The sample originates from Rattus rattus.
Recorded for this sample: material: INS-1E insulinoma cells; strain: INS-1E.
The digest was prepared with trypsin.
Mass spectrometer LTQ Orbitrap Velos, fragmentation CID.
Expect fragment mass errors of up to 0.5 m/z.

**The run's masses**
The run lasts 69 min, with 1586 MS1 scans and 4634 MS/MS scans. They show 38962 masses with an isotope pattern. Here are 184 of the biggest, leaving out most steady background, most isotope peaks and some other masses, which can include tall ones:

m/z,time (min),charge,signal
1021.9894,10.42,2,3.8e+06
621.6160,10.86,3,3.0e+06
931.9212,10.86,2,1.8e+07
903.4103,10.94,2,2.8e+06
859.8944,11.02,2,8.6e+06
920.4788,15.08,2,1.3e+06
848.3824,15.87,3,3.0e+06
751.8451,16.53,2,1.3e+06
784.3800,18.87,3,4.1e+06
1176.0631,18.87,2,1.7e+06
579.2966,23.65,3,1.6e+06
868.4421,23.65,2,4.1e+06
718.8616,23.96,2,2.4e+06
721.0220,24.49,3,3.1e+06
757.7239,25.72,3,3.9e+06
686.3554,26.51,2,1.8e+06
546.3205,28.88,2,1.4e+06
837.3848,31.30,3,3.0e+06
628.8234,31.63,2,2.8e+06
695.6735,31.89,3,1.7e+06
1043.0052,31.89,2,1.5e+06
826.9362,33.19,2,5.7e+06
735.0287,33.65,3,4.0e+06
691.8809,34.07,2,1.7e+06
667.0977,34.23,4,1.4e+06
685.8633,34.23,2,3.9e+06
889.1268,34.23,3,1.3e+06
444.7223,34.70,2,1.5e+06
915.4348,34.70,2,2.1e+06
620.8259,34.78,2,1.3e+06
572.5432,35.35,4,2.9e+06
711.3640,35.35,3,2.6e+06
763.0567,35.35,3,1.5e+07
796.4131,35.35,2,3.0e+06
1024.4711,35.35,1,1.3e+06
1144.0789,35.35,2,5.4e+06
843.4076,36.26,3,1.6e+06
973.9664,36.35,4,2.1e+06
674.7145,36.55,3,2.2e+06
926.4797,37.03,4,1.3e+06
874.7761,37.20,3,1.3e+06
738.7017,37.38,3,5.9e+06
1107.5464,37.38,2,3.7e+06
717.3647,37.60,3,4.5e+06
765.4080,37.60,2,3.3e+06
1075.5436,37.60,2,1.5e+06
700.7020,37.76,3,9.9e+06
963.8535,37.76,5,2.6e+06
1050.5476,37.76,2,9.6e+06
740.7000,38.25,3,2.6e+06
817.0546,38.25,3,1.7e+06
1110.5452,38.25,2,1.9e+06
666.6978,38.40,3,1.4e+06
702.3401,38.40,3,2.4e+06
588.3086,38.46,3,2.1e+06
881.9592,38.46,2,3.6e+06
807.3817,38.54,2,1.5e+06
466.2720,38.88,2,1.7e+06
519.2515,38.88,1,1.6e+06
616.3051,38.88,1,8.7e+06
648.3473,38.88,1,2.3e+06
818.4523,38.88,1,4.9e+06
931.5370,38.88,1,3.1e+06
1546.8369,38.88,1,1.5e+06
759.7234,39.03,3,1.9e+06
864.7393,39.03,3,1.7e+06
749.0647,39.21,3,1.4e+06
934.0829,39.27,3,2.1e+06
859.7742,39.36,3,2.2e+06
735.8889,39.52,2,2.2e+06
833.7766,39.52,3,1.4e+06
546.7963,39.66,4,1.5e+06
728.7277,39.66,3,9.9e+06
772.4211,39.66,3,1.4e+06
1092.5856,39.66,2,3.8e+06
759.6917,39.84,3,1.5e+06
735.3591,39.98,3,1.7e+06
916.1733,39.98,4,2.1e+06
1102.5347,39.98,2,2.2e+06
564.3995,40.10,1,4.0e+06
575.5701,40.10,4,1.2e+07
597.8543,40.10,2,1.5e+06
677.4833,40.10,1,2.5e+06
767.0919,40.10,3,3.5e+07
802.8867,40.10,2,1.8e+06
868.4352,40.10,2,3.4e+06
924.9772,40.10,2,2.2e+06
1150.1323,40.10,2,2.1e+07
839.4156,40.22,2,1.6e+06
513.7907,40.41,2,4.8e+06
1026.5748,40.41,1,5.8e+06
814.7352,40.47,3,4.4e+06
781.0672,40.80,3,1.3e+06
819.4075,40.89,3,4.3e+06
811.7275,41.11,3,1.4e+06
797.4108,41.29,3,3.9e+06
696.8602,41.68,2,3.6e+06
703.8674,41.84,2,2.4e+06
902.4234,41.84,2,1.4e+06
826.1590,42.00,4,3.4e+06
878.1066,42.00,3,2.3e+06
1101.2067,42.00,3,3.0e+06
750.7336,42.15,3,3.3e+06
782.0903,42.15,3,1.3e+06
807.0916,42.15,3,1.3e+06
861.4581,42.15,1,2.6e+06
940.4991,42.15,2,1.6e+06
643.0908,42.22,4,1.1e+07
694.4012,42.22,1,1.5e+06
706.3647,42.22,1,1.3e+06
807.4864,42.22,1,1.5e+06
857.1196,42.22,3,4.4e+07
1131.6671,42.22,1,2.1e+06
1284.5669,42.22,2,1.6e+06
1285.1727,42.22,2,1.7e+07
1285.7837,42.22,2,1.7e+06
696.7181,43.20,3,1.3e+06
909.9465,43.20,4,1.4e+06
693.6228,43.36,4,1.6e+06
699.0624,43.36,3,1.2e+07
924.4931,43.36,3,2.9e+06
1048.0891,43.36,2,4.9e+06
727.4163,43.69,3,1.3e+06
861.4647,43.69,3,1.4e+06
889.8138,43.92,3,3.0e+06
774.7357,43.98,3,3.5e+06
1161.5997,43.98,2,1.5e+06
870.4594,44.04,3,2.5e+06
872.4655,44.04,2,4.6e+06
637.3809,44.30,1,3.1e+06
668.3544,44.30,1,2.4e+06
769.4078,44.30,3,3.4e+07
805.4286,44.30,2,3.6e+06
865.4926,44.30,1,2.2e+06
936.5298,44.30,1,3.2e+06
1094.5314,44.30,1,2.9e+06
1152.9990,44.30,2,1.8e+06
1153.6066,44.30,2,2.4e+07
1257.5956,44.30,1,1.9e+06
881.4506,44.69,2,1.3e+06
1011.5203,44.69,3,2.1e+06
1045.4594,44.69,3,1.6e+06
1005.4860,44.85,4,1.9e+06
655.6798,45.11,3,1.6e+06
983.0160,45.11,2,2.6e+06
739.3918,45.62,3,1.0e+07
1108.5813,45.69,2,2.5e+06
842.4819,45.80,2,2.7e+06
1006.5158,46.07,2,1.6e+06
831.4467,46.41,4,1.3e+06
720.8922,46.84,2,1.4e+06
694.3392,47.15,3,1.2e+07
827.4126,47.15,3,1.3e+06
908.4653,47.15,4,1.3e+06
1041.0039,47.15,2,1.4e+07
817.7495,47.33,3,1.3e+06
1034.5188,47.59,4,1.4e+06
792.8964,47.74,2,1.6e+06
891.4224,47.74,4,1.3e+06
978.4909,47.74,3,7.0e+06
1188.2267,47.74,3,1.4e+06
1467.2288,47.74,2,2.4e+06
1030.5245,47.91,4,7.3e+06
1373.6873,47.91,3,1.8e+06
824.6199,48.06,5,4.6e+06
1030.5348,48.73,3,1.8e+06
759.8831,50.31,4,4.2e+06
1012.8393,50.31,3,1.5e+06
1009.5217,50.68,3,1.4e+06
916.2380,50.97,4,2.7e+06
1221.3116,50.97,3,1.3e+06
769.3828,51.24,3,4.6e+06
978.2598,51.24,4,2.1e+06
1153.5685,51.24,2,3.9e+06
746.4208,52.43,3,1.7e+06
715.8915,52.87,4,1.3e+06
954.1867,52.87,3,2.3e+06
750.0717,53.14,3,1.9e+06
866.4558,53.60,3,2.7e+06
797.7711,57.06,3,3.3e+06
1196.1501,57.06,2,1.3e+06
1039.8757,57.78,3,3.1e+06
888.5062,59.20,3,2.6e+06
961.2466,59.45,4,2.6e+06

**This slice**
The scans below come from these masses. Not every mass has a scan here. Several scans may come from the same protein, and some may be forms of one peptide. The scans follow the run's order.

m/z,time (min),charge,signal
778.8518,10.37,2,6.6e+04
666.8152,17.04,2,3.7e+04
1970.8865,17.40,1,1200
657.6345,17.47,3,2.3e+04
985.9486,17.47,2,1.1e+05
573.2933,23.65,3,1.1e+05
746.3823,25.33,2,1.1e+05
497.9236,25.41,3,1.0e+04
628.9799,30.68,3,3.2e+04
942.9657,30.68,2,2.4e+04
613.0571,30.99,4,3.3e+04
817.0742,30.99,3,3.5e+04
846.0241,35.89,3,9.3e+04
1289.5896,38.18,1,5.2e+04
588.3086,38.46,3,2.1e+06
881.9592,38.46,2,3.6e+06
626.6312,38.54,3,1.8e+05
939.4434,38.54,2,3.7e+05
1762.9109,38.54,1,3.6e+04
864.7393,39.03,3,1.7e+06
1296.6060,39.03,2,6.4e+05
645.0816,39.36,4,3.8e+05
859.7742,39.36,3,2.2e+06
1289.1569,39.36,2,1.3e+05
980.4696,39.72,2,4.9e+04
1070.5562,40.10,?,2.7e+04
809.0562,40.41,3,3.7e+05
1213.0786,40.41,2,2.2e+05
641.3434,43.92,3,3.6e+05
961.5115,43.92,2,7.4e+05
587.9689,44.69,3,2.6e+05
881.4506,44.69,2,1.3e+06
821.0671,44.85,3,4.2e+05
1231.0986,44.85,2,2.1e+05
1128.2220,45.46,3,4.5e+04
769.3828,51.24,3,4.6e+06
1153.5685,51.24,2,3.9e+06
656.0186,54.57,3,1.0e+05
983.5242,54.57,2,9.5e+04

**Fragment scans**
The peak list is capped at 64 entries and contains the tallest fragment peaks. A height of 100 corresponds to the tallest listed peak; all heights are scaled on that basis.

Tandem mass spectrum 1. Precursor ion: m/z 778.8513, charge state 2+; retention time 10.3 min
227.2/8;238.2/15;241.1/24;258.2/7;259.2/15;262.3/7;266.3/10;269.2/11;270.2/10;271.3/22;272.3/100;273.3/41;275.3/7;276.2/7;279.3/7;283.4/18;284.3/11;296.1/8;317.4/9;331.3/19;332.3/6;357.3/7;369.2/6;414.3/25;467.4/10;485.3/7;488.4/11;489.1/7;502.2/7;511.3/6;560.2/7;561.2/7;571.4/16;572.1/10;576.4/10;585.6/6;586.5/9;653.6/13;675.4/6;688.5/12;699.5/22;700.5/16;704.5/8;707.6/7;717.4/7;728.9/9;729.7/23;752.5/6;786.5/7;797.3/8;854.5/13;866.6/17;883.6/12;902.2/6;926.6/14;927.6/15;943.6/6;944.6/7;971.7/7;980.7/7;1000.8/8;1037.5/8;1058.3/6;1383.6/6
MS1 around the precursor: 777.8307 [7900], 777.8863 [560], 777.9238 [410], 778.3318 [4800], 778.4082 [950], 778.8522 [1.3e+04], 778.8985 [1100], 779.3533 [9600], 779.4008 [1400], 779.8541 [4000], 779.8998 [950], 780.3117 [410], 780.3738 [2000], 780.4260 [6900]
Likeliest peptide: (+42.01)-AEGGGAEPEEQERR
Assignment confidence: good, 90%
Close rivals: -
Matched peaks: y(2) (331.3); y(5) (717.4); y(7) (943.6); b(4) (357.3); b(5) (414.3); b(6) (485.3); y(4)-NH3 (571.4); y(5)-H2O (699.5); a(3) (272.3)

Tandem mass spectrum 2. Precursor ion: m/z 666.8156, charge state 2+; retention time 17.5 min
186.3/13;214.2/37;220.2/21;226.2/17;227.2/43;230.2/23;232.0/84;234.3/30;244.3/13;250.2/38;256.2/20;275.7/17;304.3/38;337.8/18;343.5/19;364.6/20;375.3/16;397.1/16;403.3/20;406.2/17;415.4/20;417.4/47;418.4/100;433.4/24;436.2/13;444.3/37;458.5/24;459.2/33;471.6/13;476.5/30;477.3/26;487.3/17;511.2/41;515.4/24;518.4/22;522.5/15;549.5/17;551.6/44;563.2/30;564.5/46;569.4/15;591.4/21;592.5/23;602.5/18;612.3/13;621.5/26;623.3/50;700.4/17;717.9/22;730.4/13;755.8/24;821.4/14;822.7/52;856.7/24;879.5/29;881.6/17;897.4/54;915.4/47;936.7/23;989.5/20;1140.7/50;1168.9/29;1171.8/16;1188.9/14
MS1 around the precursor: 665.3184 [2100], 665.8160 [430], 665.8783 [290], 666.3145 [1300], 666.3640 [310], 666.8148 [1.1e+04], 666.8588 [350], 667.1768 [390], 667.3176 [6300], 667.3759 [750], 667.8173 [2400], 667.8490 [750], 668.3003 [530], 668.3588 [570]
Likeliest peptide: (+304.21)-LSSETGGM(+15.99)GSS
Assignment confidence: firm, 99%
Close rivals: -
Matched peaks: y(3) (250.2); y(4) (397.1); y(6) (511.2); y(7) (612.3); y(10) (915.4); b(1) (418.4); b(3) (592.5); b(5) (822.7); b(6) (879.5); b(7) (936.7); b(9) (1140.7); y(5)-H2O (436.2); a(3) (564.5)

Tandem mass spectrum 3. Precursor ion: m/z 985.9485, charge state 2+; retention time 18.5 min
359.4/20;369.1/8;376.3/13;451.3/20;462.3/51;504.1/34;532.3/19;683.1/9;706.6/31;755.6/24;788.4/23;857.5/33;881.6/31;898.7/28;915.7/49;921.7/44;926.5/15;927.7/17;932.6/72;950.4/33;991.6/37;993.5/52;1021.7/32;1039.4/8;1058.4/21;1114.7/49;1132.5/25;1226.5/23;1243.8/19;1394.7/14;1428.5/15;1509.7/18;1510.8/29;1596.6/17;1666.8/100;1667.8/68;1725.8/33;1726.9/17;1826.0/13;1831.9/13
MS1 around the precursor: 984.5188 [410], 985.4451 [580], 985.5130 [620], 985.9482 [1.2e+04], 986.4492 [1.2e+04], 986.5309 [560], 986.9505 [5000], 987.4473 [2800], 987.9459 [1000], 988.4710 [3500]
Likeliest peptide: (+304.21)-ASSC(+57.02)ESIPEEDSEAR
Assignment confidence: firm, 99%
Close rivals: -
Matched peaks: y(4) (462.3); y(6) (706.6); y(8) (932.6); y(10) (1132.5); b(1) (376.3); b(6) (926.5); b(7) (1039.4); b(10) (1394.7); b(11) (1509.7); b(12) (1596.6); b(13) (1725.8); b(3)-H2O (532.3); b(7)-H2O (1021.7); b(13) 13C (1726.9)

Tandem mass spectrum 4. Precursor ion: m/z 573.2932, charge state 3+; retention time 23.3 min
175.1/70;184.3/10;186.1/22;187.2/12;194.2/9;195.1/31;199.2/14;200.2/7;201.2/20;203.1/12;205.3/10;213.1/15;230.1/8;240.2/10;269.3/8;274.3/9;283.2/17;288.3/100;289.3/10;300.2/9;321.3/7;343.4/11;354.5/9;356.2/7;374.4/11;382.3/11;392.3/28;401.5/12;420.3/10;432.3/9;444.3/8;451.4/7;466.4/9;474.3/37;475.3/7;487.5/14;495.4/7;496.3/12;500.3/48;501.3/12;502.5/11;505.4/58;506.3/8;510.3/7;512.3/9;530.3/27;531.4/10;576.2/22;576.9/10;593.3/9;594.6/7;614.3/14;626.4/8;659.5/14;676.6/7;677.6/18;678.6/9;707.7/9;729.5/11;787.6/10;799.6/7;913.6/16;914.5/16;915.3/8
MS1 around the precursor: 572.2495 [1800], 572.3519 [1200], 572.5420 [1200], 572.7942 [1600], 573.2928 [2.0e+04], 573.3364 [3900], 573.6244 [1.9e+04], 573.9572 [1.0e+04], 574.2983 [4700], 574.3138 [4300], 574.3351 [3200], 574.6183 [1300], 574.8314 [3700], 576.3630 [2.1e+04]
Likeliest peptide: (+304.21)-M(+15.99)NYSDAIEWLR
Assignment confidence: good, 90%
Close rivals: -
Matched peaks: y(1) (175.1); y(2) (288.3); y(3) (474.3); y(6) (787.6); y(8)^2 (495.4); y(9)^2 (576.9); b(3) (729.5); b(5)^2 (466.4); y(3) 13C (475.3)

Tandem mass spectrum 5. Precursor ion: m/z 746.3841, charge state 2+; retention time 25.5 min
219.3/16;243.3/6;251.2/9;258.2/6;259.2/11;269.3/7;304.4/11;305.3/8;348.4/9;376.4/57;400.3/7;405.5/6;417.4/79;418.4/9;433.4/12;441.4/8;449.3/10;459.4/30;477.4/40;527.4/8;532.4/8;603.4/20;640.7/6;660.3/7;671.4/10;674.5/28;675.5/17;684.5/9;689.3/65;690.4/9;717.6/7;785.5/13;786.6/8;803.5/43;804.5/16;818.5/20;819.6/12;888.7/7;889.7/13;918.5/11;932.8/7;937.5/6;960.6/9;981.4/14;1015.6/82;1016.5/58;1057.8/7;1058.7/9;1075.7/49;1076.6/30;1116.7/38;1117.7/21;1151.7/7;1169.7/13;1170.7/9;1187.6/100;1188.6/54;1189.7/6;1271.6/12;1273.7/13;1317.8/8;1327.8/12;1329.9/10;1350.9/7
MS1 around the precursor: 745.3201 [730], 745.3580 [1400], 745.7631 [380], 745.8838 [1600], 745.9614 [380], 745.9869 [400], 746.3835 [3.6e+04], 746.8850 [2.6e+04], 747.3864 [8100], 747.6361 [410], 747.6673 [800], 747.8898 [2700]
Likeliest peptide: (+304.21)-ATPDEAADLER
Assignment confidence: firm, 99%
Close rivals: -
Matched peaks: y(2) (304.4); y(3) (417.4); y(4) (532.4); y(5) (603.4); y(6) (674.5); y(7) (803.5); y(8) (918.5); y(9) (1015.6); y(10) (1116.7); b(1) (376.4); b(2) (477.4); b(4) (689.3); b(5) (818.5); b(6) (889.7); b(7) (960.6); b(8) (1075.7); b(10) (1317.8); y(3)-NH3 (400.3); y(7)-H2O (785.5); b(2)-H2O (459.4); b(4)-H2O (671.4); a(1) (348.4); y(3) 13C (418.4); b(4) 13C (690.4); y(7)-H2O 13C (786.6); y(7) 13C (804.5); b(5) 13C (819.6); y(9) 13C (1016.5); b(8) 13C (1076.6); y(10) 13C (1117.7)

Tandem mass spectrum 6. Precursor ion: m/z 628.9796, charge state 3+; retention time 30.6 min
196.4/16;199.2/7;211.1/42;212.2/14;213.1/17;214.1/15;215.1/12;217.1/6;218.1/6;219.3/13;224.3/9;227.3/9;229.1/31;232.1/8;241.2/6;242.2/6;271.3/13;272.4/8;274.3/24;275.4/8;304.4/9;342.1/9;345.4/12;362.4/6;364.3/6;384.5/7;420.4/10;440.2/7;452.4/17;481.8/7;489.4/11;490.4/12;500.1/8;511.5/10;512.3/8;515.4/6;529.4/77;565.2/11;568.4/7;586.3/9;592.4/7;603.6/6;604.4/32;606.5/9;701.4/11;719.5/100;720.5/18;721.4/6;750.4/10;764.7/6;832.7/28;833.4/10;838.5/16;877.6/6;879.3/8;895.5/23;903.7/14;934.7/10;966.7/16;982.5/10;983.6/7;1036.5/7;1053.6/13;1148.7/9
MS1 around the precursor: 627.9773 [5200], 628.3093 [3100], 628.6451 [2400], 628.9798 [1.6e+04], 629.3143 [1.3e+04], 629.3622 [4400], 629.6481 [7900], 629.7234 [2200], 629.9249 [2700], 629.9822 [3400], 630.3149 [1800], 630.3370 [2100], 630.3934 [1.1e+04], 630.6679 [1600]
Likeliest peptide: (+304.21)-DGEILASGSM(+15.99)DNTVR
Assignment confidence: firm, 99%
Close rivals: -
Matched peaks: y(2) (274.3); y(4) (489.4); y(5) (604.4); y(7) (838.5); y(8) (895.5); y(9) (982.5); y(10) (1053.6); b(1) (420.4); b(3) (606.5); b(4) (719.5); b(5) (832.7); b(6) (903.7); b(6)^2 (452.4); y(5)-H2O (586.3); y(8)-H2O (877.6); y(10)-NH3 (1036.5); y(11)-H2O (1148.7); b(4)-H2O (701.4); b(8)-H2O^2 (515.4); b(4) 13C (720.5); y(9) 13C (983.6)

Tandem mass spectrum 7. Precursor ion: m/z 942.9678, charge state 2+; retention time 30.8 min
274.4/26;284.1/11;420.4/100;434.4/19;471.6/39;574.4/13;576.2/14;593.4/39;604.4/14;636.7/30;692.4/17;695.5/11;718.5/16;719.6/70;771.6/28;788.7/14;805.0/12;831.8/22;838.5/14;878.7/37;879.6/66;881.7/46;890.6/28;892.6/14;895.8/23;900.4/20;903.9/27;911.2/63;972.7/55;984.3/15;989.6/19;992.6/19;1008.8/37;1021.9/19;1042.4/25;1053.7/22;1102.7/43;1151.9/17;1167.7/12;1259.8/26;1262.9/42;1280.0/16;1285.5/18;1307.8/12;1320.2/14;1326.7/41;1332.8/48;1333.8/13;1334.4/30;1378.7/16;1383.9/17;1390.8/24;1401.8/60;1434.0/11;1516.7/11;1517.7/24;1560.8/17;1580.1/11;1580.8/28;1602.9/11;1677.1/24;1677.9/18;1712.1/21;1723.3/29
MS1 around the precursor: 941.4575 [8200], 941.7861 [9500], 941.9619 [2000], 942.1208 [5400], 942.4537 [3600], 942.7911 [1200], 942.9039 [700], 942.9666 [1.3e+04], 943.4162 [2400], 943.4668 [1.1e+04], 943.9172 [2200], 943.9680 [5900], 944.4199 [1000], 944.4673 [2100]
Same neutral mass as scan 6, in a different charge state and at about the same time. Recurring here: scan 6's b(1), b(4), b(6), y(2), y(5), y(7), y(8) and y(10).
Likeliest peptide: (+304.21)-DGEILASGSM(+15.99)DNTVR
Assignment confidence: fair, 75%
Close rivals: -
Matched peaks: y(2) (274.4); y(5) (604.4); y(7) (838.5); y(8) (895.8); y(10) (1053.7); y(12) (1280.0); b(1) (420.4); b(4) (719.6); b(6) (903.9); y(13)-H2O (1390.8); b(7)-H2O (972.7); b(11)-H2O (1378.7)

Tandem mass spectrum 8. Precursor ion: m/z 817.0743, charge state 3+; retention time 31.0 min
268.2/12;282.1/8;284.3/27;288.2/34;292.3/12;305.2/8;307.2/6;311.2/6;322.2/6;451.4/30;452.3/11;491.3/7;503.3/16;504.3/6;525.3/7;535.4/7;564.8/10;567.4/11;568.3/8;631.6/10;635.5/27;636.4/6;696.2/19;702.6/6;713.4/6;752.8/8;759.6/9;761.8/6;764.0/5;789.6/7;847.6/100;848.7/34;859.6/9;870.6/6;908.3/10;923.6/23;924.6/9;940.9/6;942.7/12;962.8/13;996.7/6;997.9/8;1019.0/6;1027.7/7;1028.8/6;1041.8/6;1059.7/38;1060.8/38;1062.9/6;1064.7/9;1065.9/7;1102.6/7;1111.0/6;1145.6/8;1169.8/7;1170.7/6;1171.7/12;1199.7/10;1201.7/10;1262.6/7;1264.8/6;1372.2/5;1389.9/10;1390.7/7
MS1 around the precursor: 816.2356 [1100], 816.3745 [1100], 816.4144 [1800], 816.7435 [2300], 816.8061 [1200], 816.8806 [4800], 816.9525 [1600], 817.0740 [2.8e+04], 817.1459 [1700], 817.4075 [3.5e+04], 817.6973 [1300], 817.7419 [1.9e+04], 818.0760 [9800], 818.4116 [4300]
Likeliest peptide: (+304.21)-M(+15.99)N(+0.98)GALDHSDQPDPDAIK(+304.21)
Assignment confidence: good, 90%
Close rivals: -
Matched peaks: y(1) (451.4); y(3) (635.5); y(5) (847.6); y(6) (962.8); y(7) (1059.7); y(10) (1389.9); y(11)^2 (764.0); b(2) (567.4); b(2)^2 (284.3); b(6) (923.6); b(7) (1060.8); b(9) (1262.6); b(10)^2 (696.2); b(14)^2 (908.3); y(3) 13C (636.4); y(5) 13C (848.7); b(6) 13C (924.6)

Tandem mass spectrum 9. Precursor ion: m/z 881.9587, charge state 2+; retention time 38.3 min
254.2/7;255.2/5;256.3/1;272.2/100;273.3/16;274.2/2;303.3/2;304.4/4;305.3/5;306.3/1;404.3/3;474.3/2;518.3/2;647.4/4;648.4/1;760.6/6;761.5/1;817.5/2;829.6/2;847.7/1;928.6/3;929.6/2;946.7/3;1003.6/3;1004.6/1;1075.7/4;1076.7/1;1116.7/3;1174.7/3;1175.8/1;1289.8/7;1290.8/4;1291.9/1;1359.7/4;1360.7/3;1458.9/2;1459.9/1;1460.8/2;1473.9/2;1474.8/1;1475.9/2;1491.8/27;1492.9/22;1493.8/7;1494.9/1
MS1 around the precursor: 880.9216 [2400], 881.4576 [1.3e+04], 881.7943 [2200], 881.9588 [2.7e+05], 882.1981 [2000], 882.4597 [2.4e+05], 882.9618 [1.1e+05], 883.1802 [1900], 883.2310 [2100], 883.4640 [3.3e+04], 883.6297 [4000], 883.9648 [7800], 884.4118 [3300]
Likeliest peptide: (+304.21)-VNEISVEVDSDPR
Assignment confidence: firm, 99%
Close rivals: -
Matched peaks: y(2) (272.2); y(4) (474.3); y(9) (1003.6); y(10) (1116.7); b(1) (404.3); b(3) (647.4); b(4) (760.6); b(6) (946.7); b(7) (1075.7); b(8) (1174.7); b(9) (1289.8); b(11) (1491.8); y(2)-H2O (254.2); b(5)-H2O (829.6); b(6)-H2O (928.6); b(3) 13C (648.4); b(4) 13C (761.5); y(9) 13C (1004.6); b(7) 13C (1076.7); b(8) 13C (1175.8); b(9) 13C (1290.8); b(11) 13C (1492.9)

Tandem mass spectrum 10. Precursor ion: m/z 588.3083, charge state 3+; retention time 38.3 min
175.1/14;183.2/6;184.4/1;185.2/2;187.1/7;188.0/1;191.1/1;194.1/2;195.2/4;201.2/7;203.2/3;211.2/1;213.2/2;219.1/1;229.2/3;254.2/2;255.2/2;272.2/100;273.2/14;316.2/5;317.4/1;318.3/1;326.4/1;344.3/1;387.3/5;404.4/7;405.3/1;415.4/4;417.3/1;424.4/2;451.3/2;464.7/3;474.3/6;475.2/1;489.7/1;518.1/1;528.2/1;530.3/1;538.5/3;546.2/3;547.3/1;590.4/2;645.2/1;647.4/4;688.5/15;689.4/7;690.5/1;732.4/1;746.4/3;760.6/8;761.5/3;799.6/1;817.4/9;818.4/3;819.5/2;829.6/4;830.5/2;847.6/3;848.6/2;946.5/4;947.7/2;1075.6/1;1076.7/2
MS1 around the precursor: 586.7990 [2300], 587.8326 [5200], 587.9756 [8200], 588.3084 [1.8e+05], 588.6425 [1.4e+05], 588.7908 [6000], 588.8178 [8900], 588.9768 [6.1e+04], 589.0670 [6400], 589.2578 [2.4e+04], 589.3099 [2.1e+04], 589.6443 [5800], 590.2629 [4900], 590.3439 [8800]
Same neutral mass as scan 9, at another charge and at about the same time. Shared peaks include scan 9's b(1), b(3), b(4), b(6), y(2) and y(4).
Likeliest peptide: (+304.21)-VNEISVEVDSDPR
Assignment confidence: firm, 99%
Close rivals: -
Matched peaks: y(1) (175.1); y(2) (272.2); y(3) (387.3); y(3)^2 (194.1); y(4) (474.3); y(6) (688.5); y(7) (817.4); b(1) (404.4); b(3) (647.4); b(4) (760.6); b(5) (847.6); b(6) (946.5); b(7)^2 (538.5); b(11)^2 (746.4); y(2)-H2O (254.2); b(5)-H2O (829.6); b(1) 13C (405.3); y(4) 13C (475.2); y(6) 13C (689.4); b(4) 13C (761.5); y(7) 13C (818.4); b(5) 13C (848.6); b(6) 13C (947.7)

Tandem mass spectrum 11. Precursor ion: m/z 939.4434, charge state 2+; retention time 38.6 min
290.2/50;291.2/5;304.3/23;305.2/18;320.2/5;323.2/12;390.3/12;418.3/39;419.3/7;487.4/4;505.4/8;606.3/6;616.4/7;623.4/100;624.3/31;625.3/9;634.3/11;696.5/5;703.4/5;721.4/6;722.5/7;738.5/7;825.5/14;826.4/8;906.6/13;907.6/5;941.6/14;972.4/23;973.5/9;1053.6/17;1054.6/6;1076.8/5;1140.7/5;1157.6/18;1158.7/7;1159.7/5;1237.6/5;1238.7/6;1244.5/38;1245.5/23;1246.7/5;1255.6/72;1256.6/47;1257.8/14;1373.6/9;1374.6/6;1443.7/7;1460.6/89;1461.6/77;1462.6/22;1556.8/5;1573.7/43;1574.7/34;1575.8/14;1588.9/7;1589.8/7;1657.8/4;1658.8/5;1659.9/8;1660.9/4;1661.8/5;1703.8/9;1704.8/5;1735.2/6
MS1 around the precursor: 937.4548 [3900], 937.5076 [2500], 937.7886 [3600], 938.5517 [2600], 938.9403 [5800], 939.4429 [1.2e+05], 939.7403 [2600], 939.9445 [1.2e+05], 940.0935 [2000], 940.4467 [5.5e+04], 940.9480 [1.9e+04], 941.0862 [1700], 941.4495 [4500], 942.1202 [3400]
Likeliest peptide: (+304.21)-ISESGQFSDGFEDR
Assignment confidence: firm, 99%
Close rivals: -
Matched peaks: y(2) (290.2); y(5) (623.4); y(6) (738.5); y(7) (825.5); y(8) (972.4); y(10) (1157.6); y(11) (1244.5); y(12) (1373.6); y(13) (1460.6); b(1) (418.3); b(2) (505.4); b(3) (634.3); b(4) (721.4); b(6) (906.6); b(7) (1053.6); b(8) (1140.7); b(9) (1255.6); b(12) (1588.9); b(13) (1703.8); y(13)-NH3 (1443.7); b(2)-H2O (487.4); b(3)-H2O (616.4); b(4)-H2O (703.4); b(9)-H2O (1237.6); b(9)-NH3 (1238.7); a(1) (390.3); y(5) 13C (624.3); y(7) 13C (826.4); b(6) 13C (907.6); y(8) 13C (973.5); b(7) 13C (1054.6); y(10) 13C (1158.7); y(11) 13C (1245.5); b(9) 13C (1256.6); y(12) 13C (1374.6); y(13) 13C (1461.6); b(12) 13C (1589.8); b(13) 13C (1704.8)

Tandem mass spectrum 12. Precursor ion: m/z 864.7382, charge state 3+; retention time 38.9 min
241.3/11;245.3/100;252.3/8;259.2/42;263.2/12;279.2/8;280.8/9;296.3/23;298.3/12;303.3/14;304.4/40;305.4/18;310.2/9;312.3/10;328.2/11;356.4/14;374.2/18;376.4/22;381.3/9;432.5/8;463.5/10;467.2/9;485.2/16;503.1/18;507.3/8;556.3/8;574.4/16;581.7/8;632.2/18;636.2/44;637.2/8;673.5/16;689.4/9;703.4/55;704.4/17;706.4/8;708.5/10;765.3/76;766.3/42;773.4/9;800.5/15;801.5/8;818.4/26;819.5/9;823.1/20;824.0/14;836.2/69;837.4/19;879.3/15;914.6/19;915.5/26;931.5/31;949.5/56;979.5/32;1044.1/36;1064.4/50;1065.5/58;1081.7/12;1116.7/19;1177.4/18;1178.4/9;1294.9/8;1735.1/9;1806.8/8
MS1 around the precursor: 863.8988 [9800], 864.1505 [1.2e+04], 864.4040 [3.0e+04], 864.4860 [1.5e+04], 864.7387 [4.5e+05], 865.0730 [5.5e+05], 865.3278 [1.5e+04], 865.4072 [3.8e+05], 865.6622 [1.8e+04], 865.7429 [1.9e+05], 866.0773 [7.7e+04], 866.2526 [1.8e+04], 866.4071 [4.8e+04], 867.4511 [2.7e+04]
Likeliest peptide: (+304.21)-ASPARAPC(+57.02)TQALDLAEEDEED
Assignment confidence: firm, 99%
Close rivals: -
Matched peaks: y(2) (263.2); y(4) (507.3); y(5) (636.2); y(6) (765.3); y(7) (836.2); y(8) (949.5); y(9) (1064.4); y(10) (1177.4); y(19)^2 (1065.5); b(1) (376.4); b(2) (463.5); b(3)^2 (280.8); b(11)^2 (708.5); b(14)^2 (879.3); b(15)^2 (914.6); y(3)-H2O (374.2); y(7)-H2O (818.4); y(5) 13C (637.2); y(6) 13C (766.3); y(7)-H2O 13C (819.5); y(7) 13C (837.4); y(10) 13C (1178.4)

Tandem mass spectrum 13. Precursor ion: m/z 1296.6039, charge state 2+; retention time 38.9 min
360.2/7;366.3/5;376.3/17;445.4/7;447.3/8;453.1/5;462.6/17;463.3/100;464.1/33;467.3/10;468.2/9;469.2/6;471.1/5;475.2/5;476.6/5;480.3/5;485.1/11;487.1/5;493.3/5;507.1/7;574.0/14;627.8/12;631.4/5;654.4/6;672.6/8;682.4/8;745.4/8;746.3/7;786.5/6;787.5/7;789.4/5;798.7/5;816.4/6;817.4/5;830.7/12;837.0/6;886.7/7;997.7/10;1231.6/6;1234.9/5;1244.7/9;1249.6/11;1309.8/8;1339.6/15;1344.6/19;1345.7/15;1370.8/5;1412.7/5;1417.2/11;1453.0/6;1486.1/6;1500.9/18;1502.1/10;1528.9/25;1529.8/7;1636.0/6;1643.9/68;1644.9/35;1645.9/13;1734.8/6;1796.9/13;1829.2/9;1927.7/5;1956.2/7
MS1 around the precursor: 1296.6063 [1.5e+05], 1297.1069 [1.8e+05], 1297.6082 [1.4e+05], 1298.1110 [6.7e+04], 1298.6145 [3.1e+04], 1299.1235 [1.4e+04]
Same neutral mass as scan 12, in a different charge state and at about the same time. The peaks in common include that scan's b(1), b(2) and y(4).
Likeliest peptide: (+304.21)-ASPARAPC(+57.02)TQALDLAEEDEED
Assignment confidence: good, 90%
Close rivals: -
Matched peaks: y(4) (507.1); y(15) (1734.8); b(1) (376.3); b(2) (463.3); b(4) (631.4); b(5) (787.5); b(10) (1344.6); b(12) (1528.9); b(13) (1643.9); b(2)-H2O (445.4); a(12) (1500.9); b(2) 13C (464.1); b(10) 13C (1345.7); b(12) 13C (1529.8); b(13) 13C (1644.9)

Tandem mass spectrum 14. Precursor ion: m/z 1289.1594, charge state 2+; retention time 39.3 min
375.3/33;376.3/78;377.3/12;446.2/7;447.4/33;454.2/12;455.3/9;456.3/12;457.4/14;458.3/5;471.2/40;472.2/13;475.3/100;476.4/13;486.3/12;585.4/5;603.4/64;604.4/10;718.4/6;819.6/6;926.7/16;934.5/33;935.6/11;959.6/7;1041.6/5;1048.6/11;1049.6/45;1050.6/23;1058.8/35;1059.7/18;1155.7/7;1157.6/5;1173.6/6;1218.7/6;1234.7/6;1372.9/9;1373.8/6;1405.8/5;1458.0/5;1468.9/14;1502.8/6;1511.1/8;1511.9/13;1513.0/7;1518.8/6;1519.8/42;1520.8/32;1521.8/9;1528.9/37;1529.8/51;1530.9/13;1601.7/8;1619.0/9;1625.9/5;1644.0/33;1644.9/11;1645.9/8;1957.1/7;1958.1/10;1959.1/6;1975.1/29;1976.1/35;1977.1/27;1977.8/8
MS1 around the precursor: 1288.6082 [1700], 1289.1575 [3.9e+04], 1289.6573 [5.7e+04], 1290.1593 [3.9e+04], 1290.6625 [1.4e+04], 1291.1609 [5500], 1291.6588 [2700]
Likeliest peptide: (+304.21)-AVQSEDDARQDVIQDVEISR
Assignment confidence: firm, 99%
Close rivals: -
Matched peaks: y(3) (375.3); y(6) (718.4); y(8) (959.6); y(9) (1058.8); y(10) (1173.6); y(12) (1458.0); y(13) (1528.9); y(14) (1644.0); b(1) (376.3); b(2) (475.3); b(5) (819.6); b(6) (934.5); b(7) (1049.6); b(11) (1519.8); b(12) (1619.0); y(4)-H2O (486.3); y(9)-NH3 (1041.6); y(10)-H2O (1155.7); y(13)-NH3 (1511.9); y(14)-H2O (1625.9); b(2)-H2O (457.4); b(11)-NH3 (1502.8); a(2) (447.4); y(5) or b(3) (603.4); b(15)-NH3 or y(17)-NH3 (1958.1); b(15) or y(17) (1975.1); b(1) 13C (377.3); b(2)-H2O 13C (458.3); b(2) 13C (476.4); b(6) 13C (935.6); b(7) 13C (1050.6); y(9) 13C (1059.7); y(13)-NH3 13C (1513.0); b(11) 13C (1520.8); y(14) 13C (1644.9)

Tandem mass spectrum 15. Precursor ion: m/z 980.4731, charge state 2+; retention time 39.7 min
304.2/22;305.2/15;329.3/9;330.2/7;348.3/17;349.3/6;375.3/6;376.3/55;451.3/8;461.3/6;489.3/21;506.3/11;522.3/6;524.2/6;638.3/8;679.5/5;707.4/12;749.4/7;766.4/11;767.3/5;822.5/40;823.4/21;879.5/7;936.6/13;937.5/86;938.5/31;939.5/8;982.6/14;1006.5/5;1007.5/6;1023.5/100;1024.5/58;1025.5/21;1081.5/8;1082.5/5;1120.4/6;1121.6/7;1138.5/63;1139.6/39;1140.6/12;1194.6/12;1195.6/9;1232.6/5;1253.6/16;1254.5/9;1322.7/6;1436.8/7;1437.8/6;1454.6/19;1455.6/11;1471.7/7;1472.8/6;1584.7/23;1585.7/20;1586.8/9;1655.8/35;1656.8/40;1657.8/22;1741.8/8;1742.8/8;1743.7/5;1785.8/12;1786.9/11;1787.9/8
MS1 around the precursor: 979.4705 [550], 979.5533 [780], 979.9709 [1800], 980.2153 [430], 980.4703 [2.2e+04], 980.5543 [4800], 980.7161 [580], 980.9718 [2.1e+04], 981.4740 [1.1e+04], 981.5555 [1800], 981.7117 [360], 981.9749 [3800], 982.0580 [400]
Likeliest peptide: (+304.21)-ALW(+31.99)DDSGIQNAYDR
Assignment confidence: good, 90%
Close rivals: -
Matched peaks: y(4) (524.2); y(5) (638.3); y(6) (766.4); y(7) (879.5); y(8) (936.6); y(9) (1023.5); y(10) (1138.5); y(11) (1253.6); y(12) (1471.7); y(13) (1584.7); b(1) (376.3); b(2) (489.3); b(3) (707.4); b(4) (822.5); b(5) (937.5); b(7) (1081.5); b(8) (1194.6); b(9) (1322.7); b(10) (1436.8); b(13) (1785.8); y(4)-H2O (506.3); y(6)-NH3 (749.4); y(10)-H2O (1120.4); y(10)-NH3 (1121.6); y(12)-NH3 (1454.6); b(6)-NH3 (1007.5); a(1) (348.3); a(2) (461.3); a(3) (679.5); y(6) 13C (767.3); b(4) 13C (823.4); b(5) 13C (938.5); b(7) 13C (1082.5); y(10) 13C (1139.6); b(8) 13C (1195.6); y(11) 13C (1254.5); b(10) 13C (1437.8); y(12)-NH3 13C (1455.6); y(12) 13C (1472.8); y(13) 13C (1585.7); b(13) 13C (1786.9)

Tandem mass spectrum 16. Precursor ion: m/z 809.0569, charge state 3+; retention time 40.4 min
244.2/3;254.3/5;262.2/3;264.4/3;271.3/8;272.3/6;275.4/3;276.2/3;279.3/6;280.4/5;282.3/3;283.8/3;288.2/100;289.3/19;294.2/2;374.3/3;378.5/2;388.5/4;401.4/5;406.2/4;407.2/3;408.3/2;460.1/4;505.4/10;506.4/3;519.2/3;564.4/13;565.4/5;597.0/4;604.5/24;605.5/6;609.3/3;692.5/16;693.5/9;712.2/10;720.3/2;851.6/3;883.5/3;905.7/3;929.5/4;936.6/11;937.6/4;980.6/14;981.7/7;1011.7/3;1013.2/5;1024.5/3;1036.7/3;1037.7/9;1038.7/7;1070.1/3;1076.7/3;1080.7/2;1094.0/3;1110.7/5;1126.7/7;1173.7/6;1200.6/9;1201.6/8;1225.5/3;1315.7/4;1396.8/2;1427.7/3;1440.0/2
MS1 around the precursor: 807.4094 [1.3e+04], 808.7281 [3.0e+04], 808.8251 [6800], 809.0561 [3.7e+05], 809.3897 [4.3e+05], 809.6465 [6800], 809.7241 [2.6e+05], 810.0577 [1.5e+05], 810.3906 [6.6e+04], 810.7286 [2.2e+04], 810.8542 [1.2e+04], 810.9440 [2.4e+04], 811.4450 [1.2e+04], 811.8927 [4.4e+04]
Likeliest peptide: (+304.21)-TVVSC(+57.02)EGYDSSEDQYILR
Assignment confidence: firm, 99%
Close rivals: -
Matched peaks: y(2) (288.2); y(3) (401.4); y(4) (564.4); y(5) (692.5); y(7) (936.6); y(9) (1110.7); b(1) (406.2); b(2) (505.4); b(3) (604.5); b(5) (851.6); b(6) (980.6); b(7) (1037.7); b(8) (1200.6); b(9) (1315.7); b(15)^2 (1013.2); y(2)-NH3 (271.3); b(2) 13C (506.4); y(4) 13C (565.4); b(3) 13C (605.5); y(5) 13C (693.5); y(7) 13C (937.6); b(6) 13C (981.7); b(7) 13C (1038.7); b(8) 13C (1201.6)

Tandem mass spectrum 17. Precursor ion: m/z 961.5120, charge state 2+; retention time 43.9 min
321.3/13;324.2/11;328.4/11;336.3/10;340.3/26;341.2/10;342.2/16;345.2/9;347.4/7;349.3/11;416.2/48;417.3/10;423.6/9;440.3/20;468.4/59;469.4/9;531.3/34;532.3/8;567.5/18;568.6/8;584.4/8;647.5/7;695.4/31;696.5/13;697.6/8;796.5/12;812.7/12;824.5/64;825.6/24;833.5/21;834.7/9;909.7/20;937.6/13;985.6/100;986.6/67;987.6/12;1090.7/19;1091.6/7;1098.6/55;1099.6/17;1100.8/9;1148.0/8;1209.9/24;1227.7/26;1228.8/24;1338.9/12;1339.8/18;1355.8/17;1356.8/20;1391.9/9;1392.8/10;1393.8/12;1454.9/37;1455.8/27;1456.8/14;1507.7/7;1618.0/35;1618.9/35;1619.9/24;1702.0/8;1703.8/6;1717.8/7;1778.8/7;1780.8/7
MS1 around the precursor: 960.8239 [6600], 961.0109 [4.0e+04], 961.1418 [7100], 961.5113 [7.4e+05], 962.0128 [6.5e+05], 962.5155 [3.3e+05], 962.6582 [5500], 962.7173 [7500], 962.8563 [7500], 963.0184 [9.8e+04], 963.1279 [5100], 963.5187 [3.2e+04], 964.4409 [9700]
Likeliest peptide: (+304.21)-YVQELPLEDDGALR
Assignment confidence: firm, 99%
Close rivals: -
Matched peaks: y(4) (416.2); y(5) (531.3); y(9) (985.6); y(10) (1098.6); y(11) (1227.7); y(12) (1355.8); y(13) (1454.9); b(1) (468.4); b(2) (567.5); b(3) (695.4); b(4) (824.5); b(5) (937.6); b(9) (1391.9); a(1) (440.3); a(4) (796.5); a(5) (909.7); y(4) 13C (417.3); b(1) 13C (469.4); y(5) 13C (532.3); b(2) 13C (568.6); b(3) 13C (696.5); b(4) 13C (825.6); y(9) 13C (986.6); y(10) 13C (1099.6); y(11) 13C (1228.8); y(13) 13C (1455.8)

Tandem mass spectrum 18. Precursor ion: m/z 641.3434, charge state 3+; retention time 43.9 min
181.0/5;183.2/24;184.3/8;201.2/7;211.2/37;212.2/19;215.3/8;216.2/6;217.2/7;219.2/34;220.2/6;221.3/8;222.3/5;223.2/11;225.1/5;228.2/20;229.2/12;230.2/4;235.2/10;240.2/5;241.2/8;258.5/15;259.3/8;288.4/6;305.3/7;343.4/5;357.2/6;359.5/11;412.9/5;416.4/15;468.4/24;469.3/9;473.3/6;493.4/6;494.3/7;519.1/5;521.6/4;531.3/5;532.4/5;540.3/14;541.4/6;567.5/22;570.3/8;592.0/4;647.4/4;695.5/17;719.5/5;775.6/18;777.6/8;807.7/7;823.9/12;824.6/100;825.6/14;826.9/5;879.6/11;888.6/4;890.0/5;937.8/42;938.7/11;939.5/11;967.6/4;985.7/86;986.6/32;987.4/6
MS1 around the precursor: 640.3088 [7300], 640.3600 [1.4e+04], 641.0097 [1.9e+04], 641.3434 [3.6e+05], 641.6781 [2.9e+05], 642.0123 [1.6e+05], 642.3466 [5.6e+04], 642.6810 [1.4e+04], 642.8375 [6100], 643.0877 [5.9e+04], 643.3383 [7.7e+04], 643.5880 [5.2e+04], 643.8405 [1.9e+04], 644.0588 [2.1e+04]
The same neutral mass as scan 17, at another charge and at about the same time. The peaks in common include that scan's b(1), b(2), b(3), b(4), b(5), y(4) and y(9).
Likeliest peptide: (+304.21)-YVQELPLEDDGALR
Assignment confidence: firm, 99%
Close rivals: -
Matched peaks: y(2) (288.4); y(3) (359.5); y(4) (416.4); y(7) (775.6); y(8) (888.6); y(9) (985.7); y(9)^2 (493.4); b(1) (468.4); b(2) (567.5); b(3) (695.5); b(4) (824.6); b(5) (937.8); y(9)-H2O (967.6); b(4)-NH3 (807.7); b(1) 13C (469.3); b(4) 13C (825.6); b(5) 13C (938.7); y(9) 13C (986.6)

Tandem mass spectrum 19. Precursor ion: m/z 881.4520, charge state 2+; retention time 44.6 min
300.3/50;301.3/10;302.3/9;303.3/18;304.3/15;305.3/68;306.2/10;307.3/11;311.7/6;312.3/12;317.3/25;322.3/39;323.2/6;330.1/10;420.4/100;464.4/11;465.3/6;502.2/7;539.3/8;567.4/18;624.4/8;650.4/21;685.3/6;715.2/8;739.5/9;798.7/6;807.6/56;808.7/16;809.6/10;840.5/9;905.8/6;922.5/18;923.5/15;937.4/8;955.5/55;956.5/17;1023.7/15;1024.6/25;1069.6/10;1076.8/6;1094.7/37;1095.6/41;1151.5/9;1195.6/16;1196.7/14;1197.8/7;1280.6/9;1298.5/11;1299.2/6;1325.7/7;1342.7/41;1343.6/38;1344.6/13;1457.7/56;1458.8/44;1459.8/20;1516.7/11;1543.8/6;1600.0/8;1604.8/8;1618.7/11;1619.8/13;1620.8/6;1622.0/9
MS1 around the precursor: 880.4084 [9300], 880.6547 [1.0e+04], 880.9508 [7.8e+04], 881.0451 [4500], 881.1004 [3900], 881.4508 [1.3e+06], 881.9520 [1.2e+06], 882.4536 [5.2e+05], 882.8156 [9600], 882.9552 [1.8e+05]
Likeliest peptide: (+304.21)-DFTATDLTEFAAR
Assignment confidence: firm, 99%
Close rivals: -
Matched peaks: y(3) (317.3); y(4) (464.4); y(7) (807.6); y(8) (922.5); y(9) (1023.7); y(10) (1094.7); y(11) (1195.6); y(12) (1342.7); b(1) (420.4); b(2) (567.4); b(4) (739.5); b(5) (840.5); b(6) (955.5); b(9) (1298.5); b(11) (1516.7); y(3)-NH3 (300.3); y(10)-H2O (1076.8); y(12)-NH3 (1325.7); b(3)-H2O (650.4); b(6)-H2O (937.4); a(2) (539.3); y(7) 13C (808.7); b(6) 13C (956.5); y(11) 13C (1196.7); y(12) 13C (1343.6)

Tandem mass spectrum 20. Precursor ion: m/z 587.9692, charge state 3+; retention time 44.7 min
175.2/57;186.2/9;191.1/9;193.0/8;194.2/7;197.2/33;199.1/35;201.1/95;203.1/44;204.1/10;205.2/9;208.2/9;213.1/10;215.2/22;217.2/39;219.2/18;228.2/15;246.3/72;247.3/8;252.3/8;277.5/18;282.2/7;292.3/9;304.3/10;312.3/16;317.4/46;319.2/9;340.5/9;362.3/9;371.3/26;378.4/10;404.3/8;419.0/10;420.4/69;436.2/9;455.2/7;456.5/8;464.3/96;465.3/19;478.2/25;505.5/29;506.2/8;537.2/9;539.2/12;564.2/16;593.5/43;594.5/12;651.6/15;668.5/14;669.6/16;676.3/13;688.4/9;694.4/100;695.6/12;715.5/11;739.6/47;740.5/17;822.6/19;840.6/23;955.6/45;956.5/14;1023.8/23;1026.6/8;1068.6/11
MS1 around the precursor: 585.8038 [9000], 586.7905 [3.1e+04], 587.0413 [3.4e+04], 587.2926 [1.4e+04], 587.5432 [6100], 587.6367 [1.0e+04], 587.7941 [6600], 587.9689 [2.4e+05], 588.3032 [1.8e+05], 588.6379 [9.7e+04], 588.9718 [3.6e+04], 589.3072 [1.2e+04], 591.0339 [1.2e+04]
The same neutral mass as scan 19, in a different charge state and at about the same time. Shared peaks include scan 19's b(1), b(4), b(5), b(6), y(3), y(4) and y(9).
Likeliest peptide: (+304.21)-DFTATDLTEFAAR
Assignment confidence: firm, 99%
Close rivals: -
Matched peaks: y(1) (175.2); y(2) (246.3); y(3) (317.4); y(4) (464.3); y(5) (593.5); y(6) (694.4); y(7)^2 (404.3); y(9) (1023.8); b(1) (420.4); b(3) (668.5); b(4) (739.6); b(5) (840.6); b(6) (955.6); b(7) (1068.6); b(5)-H2O (822.6); y(4) 13C (465.3); y(5) 13C (594.5); b(4) 13C (740.5); b(6) 13C (956.5)

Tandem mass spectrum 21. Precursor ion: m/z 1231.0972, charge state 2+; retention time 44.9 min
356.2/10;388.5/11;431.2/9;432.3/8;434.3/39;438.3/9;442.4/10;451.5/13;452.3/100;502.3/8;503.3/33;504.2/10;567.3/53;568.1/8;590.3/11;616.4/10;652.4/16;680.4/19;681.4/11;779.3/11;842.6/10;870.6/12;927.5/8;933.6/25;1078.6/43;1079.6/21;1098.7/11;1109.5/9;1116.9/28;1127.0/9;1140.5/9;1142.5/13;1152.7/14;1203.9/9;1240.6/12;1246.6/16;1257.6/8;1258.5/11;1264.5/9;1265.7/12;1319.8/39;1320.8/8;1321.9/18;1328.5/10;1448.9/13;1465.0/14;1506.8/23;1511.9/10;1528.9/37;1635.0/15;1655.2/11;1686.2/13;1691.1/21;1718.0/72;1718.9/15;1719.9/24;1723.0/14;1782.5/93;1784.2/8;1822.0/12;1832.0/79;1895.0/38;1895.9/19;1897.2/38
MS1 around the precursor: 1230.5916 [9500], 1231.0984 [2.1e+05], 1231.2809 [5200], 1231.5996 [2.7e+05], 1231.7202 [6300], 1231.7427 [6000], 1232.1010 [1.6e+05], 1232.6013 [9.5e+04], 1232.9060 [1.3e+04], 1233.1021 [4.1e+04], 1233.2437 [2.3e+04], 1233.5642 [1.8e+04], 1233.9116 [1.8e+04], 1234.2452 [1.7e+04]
Likeliest peptide: (+304.21)-M(+15.99)DLPGVSIADEGETGM(+15.99)FSLR
Assignment confidence: firm, 99%
Close rivals: -
Matched peaks: y(10) (1142.5); y(11) (1257.6); y(14) (1528.9); y(18) (1895.0); b(1) (452.3); b(2) (567.3); b(3) (680.4); b(6) (933.6); b(10) (1319.8); b(11) (1448.9); b(13) (1635.0); y(11)-NH3 (1240.6); b(14)-H2O (1718.0); a(3) or y(5)-NH3 (652.4); b(3) 13C (681.4); b(10) 13C (1320.8); b(14)-H2O 13C (1718.9); y(18) 13C (1895.9)

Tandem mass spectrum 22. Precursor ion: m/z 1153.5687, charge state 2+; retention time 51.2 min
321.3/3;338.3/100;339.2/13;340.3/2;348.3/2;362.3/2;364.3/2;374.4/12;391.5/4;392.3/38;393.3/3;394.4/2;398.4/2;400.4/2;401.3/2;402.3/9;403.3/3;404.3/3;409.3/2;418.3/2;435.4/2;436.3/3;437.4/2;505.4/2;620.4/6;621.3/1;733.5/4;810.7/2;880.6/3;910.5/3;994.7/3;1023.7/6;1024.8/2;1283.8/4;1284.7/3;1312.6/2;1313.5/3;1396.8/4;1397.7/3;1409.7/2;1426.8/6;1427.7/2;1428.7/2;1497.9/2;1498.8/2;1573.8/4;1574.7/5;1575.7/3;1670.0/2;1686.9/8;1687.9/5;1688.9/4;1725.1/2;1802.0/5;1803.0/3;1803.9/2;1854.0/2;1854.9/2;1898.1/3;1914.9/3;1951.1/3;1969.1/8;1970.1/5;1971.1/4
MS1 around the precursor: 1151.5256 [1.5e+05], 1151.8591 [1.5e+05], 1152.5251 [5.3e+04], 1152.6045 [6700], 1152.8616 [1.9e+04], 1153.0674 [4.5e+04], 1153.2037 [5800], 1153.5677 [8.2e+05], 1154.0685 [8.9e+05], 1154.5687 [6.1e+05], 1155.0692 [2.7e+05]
Likeliest peptide: (+304.21)-SLDLFNC(+57.02)EITNLEDYR
Assignment confidence: firm, 99%
Close rivals: -
Matched peaks: y(2) (338.3); y(7) (910.5); y(8) (1023.7); y(10) (1312.6); y(11) (1426.8); y(12) (1573.8); y(13) (1686.9); y(14) (1802.0); y(15) (1914.9); b(1) (392.3); b(2) (505.4); b(3) (620.4); b(4) (733.5); b(5) (880.6); b(6) (994.7); b(8) (1283.8); b(9) (1396.8); b(10) (1497.9); b(13) (1854.0); b(14) (1969.1); y(2)-NH3 (321.3); y(3)-NH3 (436.3); y(11)-NH3 (1409.7); y(13)-NH3 (1670.0); y(15)-NH3 (1898.1); b(14)-H2O (1951.1); b(1) 13C (393.3); b(3) 13C (621.3); y(8) 13C (1024.8); b(8) 13C (1284.7); b(9) 13C (1397.7); y(11) 13C (1427.7); b(10) 13C (1498.8); y(13) 13C (1687.9); y(14) 13C (1803.0); b(13) 13C (1854.9); b(14) 13C (1970.1)

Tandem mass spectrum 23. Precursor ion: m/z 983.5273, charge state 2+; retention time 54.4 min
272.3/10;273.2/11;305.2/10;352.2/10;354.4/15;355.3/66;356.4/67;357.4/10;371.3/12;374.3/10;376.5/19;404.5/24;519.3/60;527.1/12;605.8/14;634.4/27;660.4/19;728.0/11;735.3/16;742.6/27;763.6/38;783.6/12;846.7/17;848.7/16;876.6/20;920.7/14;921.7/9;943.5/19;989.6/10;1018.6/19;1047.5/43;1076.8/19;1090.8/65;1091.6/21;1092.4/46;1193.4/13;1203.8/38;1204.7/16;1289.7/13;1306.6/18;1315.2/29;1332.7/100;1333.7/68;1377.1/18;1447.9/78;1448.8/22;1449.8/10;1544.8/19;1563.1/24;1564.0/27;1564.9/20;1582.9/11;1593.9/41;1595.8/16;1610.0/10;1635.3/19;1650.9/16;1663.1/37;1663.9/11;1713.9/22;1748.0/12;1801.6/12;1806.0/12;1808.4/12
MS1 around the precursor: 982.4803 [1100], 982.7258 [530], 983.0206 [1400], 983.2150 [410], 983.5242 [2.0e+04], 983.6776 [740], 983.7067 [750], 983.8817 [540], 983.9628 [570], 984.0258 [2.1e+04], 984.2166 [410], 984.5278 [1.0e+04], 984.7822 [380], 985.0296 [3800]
Likeliest peptide: (+304.21)-VDDEILGFISEATPR
Assignment confidence: firm, 99%
Close rivals: -
Matched peaks: y(2) (272.3); y(6) (660.4); y(8) (920.7); y(10) (1090.8); y(11) (1203.8); y(12) (1332.7); y(13) (1447.9); y(14) (1563.1); b(1) (404.5); b(2) (519.3); b(3) (634.4); b(4) (763.6); b(5) (876.6); b(6) (989.6); b(9) (1306.6); b(12) (1593.9); y(3)-H2O (355.3); y(3)-NH3 (356.4); y(14)-H2O (1544.8); a(1) (376.5); a(5) (848.7); y(3)-NH3 13C (357.4); y(8) 13C (921.7); y(10) 13C (1091.6); y(11) 13C (1204.7); y(12) 13C (1333.7); y(13) 13C (1448.8); y(14) 13C (1564.0)

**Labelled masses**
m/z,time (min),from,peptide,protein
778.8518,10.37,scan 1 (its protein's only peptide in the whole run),(+42.01)-AEGGGAEPEEQERR,Ubxn2b (rests on one peptide)
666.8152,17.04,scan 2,(+304.21)-LSSETGGM(+15.99)GSS,Pcbp2
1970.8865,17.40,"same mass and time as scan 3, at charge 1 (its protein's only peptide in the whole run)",(+304.21)-ASSC(+57.02)ESIPEEDSEAR,Sphkap (rests on one peptide)
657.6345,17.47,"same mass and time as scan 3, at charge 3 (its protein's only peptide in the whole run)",(+304.21)-ASSC(+57.02)ESIPEEDSEAR,Sphkap (rests on one peptide)
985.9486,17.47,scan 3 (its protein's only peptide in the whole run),(+304.21)-ASSC(+57.02)ESIPEEDSEAR,Sphkap (rests on one peptide)
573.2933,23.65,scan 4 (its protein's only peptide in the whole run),(+304.21)-M(+15.99)NYSDAIEWLR,Nars1 (rests on one peptide)
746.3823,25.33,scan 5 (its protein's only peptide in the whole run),(+304.21)-ATPDEAADLER,Zdhhc14 (rests on one peptide)
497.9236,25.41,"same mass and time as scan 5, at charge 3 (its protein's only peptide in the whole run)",(+304.21)-ATPDEAADLER,Zdhhc14 (rests on one peptide)
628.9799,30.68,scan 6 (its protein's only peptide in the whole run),(+304.21)-DGEILASGSM(+15.99)DNTVR,Taf5 (rests on one peptide)
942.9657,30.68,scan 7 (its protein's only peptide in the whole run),(+304.21)-DGEILASGSM(+15.99)DNTVR (uncertain),"Taf5, if the peptide is right (rests on one peptide)"
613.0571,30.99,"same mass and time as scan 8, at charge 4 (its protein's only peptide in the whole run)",(+304.21)-M(+15.99)N(+0.98)GALDHSDQPDPDAIK(+304.21),Celf2 (rests on one peptide)
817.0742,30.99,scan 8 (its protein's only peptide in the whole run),(+304.21)-M(+15.99)N(+0.98)GALDHSDQPDPDAIK(+304.21),Celf2 (rests on one peptide)
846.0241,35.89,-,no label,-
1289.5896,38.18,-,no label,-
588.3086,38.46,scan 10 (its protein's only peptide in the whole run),(+304.21)-VNEISVEVDSDPR,Cad (rests on one peptide)
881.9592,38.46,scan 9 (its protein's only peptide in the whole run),(+304.21)-VNEISVEVDSDPR,Cad (rests on one peptide)
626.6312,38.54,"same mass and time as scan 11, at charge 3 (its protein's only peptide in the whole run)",(+304.21)-ISESGQFSDGFEDR,Tmem163 (rests on one peptide)
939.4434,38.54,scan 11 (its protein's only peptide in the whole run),(+304.21)-ISESGQFSDGFEDR,Tmem163 (rests on one peptide)
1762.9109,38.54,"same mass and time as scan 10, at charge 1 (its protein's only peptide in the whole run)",(+304.21)-VNEISVEVDSDPR,Cad (rests on one peptide)
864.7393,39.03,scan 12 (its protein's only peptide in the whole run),(+304.21)-ASPARAPC(+57.02)TQALDLAEEDEED,Mtx1 (rests on one peptide)
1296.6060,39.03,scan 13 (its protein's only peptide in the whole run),(+304.21)-ASPARAPC(+57.02)TQALDLAEEDEED,Mtx1 (rests on one peptide)
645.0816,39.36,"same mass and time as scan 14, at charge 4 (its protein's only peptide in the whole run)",(+304.21)-AVQSEDDARQDVIQDVEISR,Madd (rests on one peptide)
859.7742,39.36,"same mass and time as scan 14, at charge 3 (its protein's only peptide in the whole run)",(+304.21)-AVQSEDDARQDVIQDVEISR,Madd (rests on one peptide)
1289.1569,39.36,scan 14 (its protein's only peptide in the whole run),(+304.21)-AVQSEDDARQDVIQDVEISR,Madd (rests on one peptide)
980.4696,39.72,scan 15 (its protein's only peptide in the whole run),(+304.21)-ALW(+31.99)DDSGIQNAYDR,Gna13 (rests on one peptide)
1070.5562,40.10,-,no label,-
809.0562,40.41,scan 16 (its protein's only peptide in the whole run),(+304.21)-TVVSC(+57.02)EGYDSSEDQYILR,Saraf (rests on one peptide)
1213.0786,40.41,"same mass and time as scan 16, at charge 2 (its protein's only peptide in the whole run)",(+304.21)-TVVSC(+57.02)EGYDSSEDQYILR,Saraf (rests on one peptide)
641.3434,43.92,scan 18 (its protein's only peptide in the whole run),(+304.21)-YVQELPLEDDGALR,Vwa5al1 (rests on one peptide)
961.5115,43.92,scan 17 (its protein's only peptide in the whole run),(+304.21)-YVQELPLEDDGALR,Vwa5al1 (rests on one peptide)
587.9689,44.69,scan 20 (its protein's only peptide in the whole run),(+304.21)-DFTATDLTEFAAR,Acaa2 (rests on one peptide)
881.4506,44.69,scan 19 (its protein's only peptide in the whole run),(+304.21)-DFTATDLTEFAAR,Acaa2 (rests on one peptide)
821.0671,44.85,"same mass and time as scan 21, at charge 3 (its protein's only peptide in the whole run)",(+304.21)-M(+15.99)DLPGVSIADEGETGM(+15.99)FSLR,Ftsj3 (rests on one peptide)
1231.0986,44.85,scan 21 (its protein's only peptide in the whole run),(+304.21)-M(+15.99)DLPGVSIADEGETGM(+15.99)FSLR,Ftsj3 (rests on one peptide)
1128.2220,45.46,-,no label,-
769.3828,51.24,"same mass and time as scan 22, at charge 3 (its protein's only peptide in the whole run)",(+304.21)-SLDLFNC(+57.02)EITNLEDYR,Anp32e (rests on one peptide)
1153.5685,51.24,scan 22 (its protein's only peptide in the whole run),(+304.21)-SLDLFNC(+57.02)EITNLEDYR,Anp32e (rests on one peptide)
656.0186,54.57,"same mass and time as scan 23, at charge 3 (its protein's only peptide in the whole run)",(+304.21)-VDDEILGFISEATPR,Tmpo (rests on one peptide)
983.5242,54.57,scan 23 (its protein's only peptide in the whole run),(+304.21)-VDDEILGFISEATPR,Tmpo (rests on one peptide)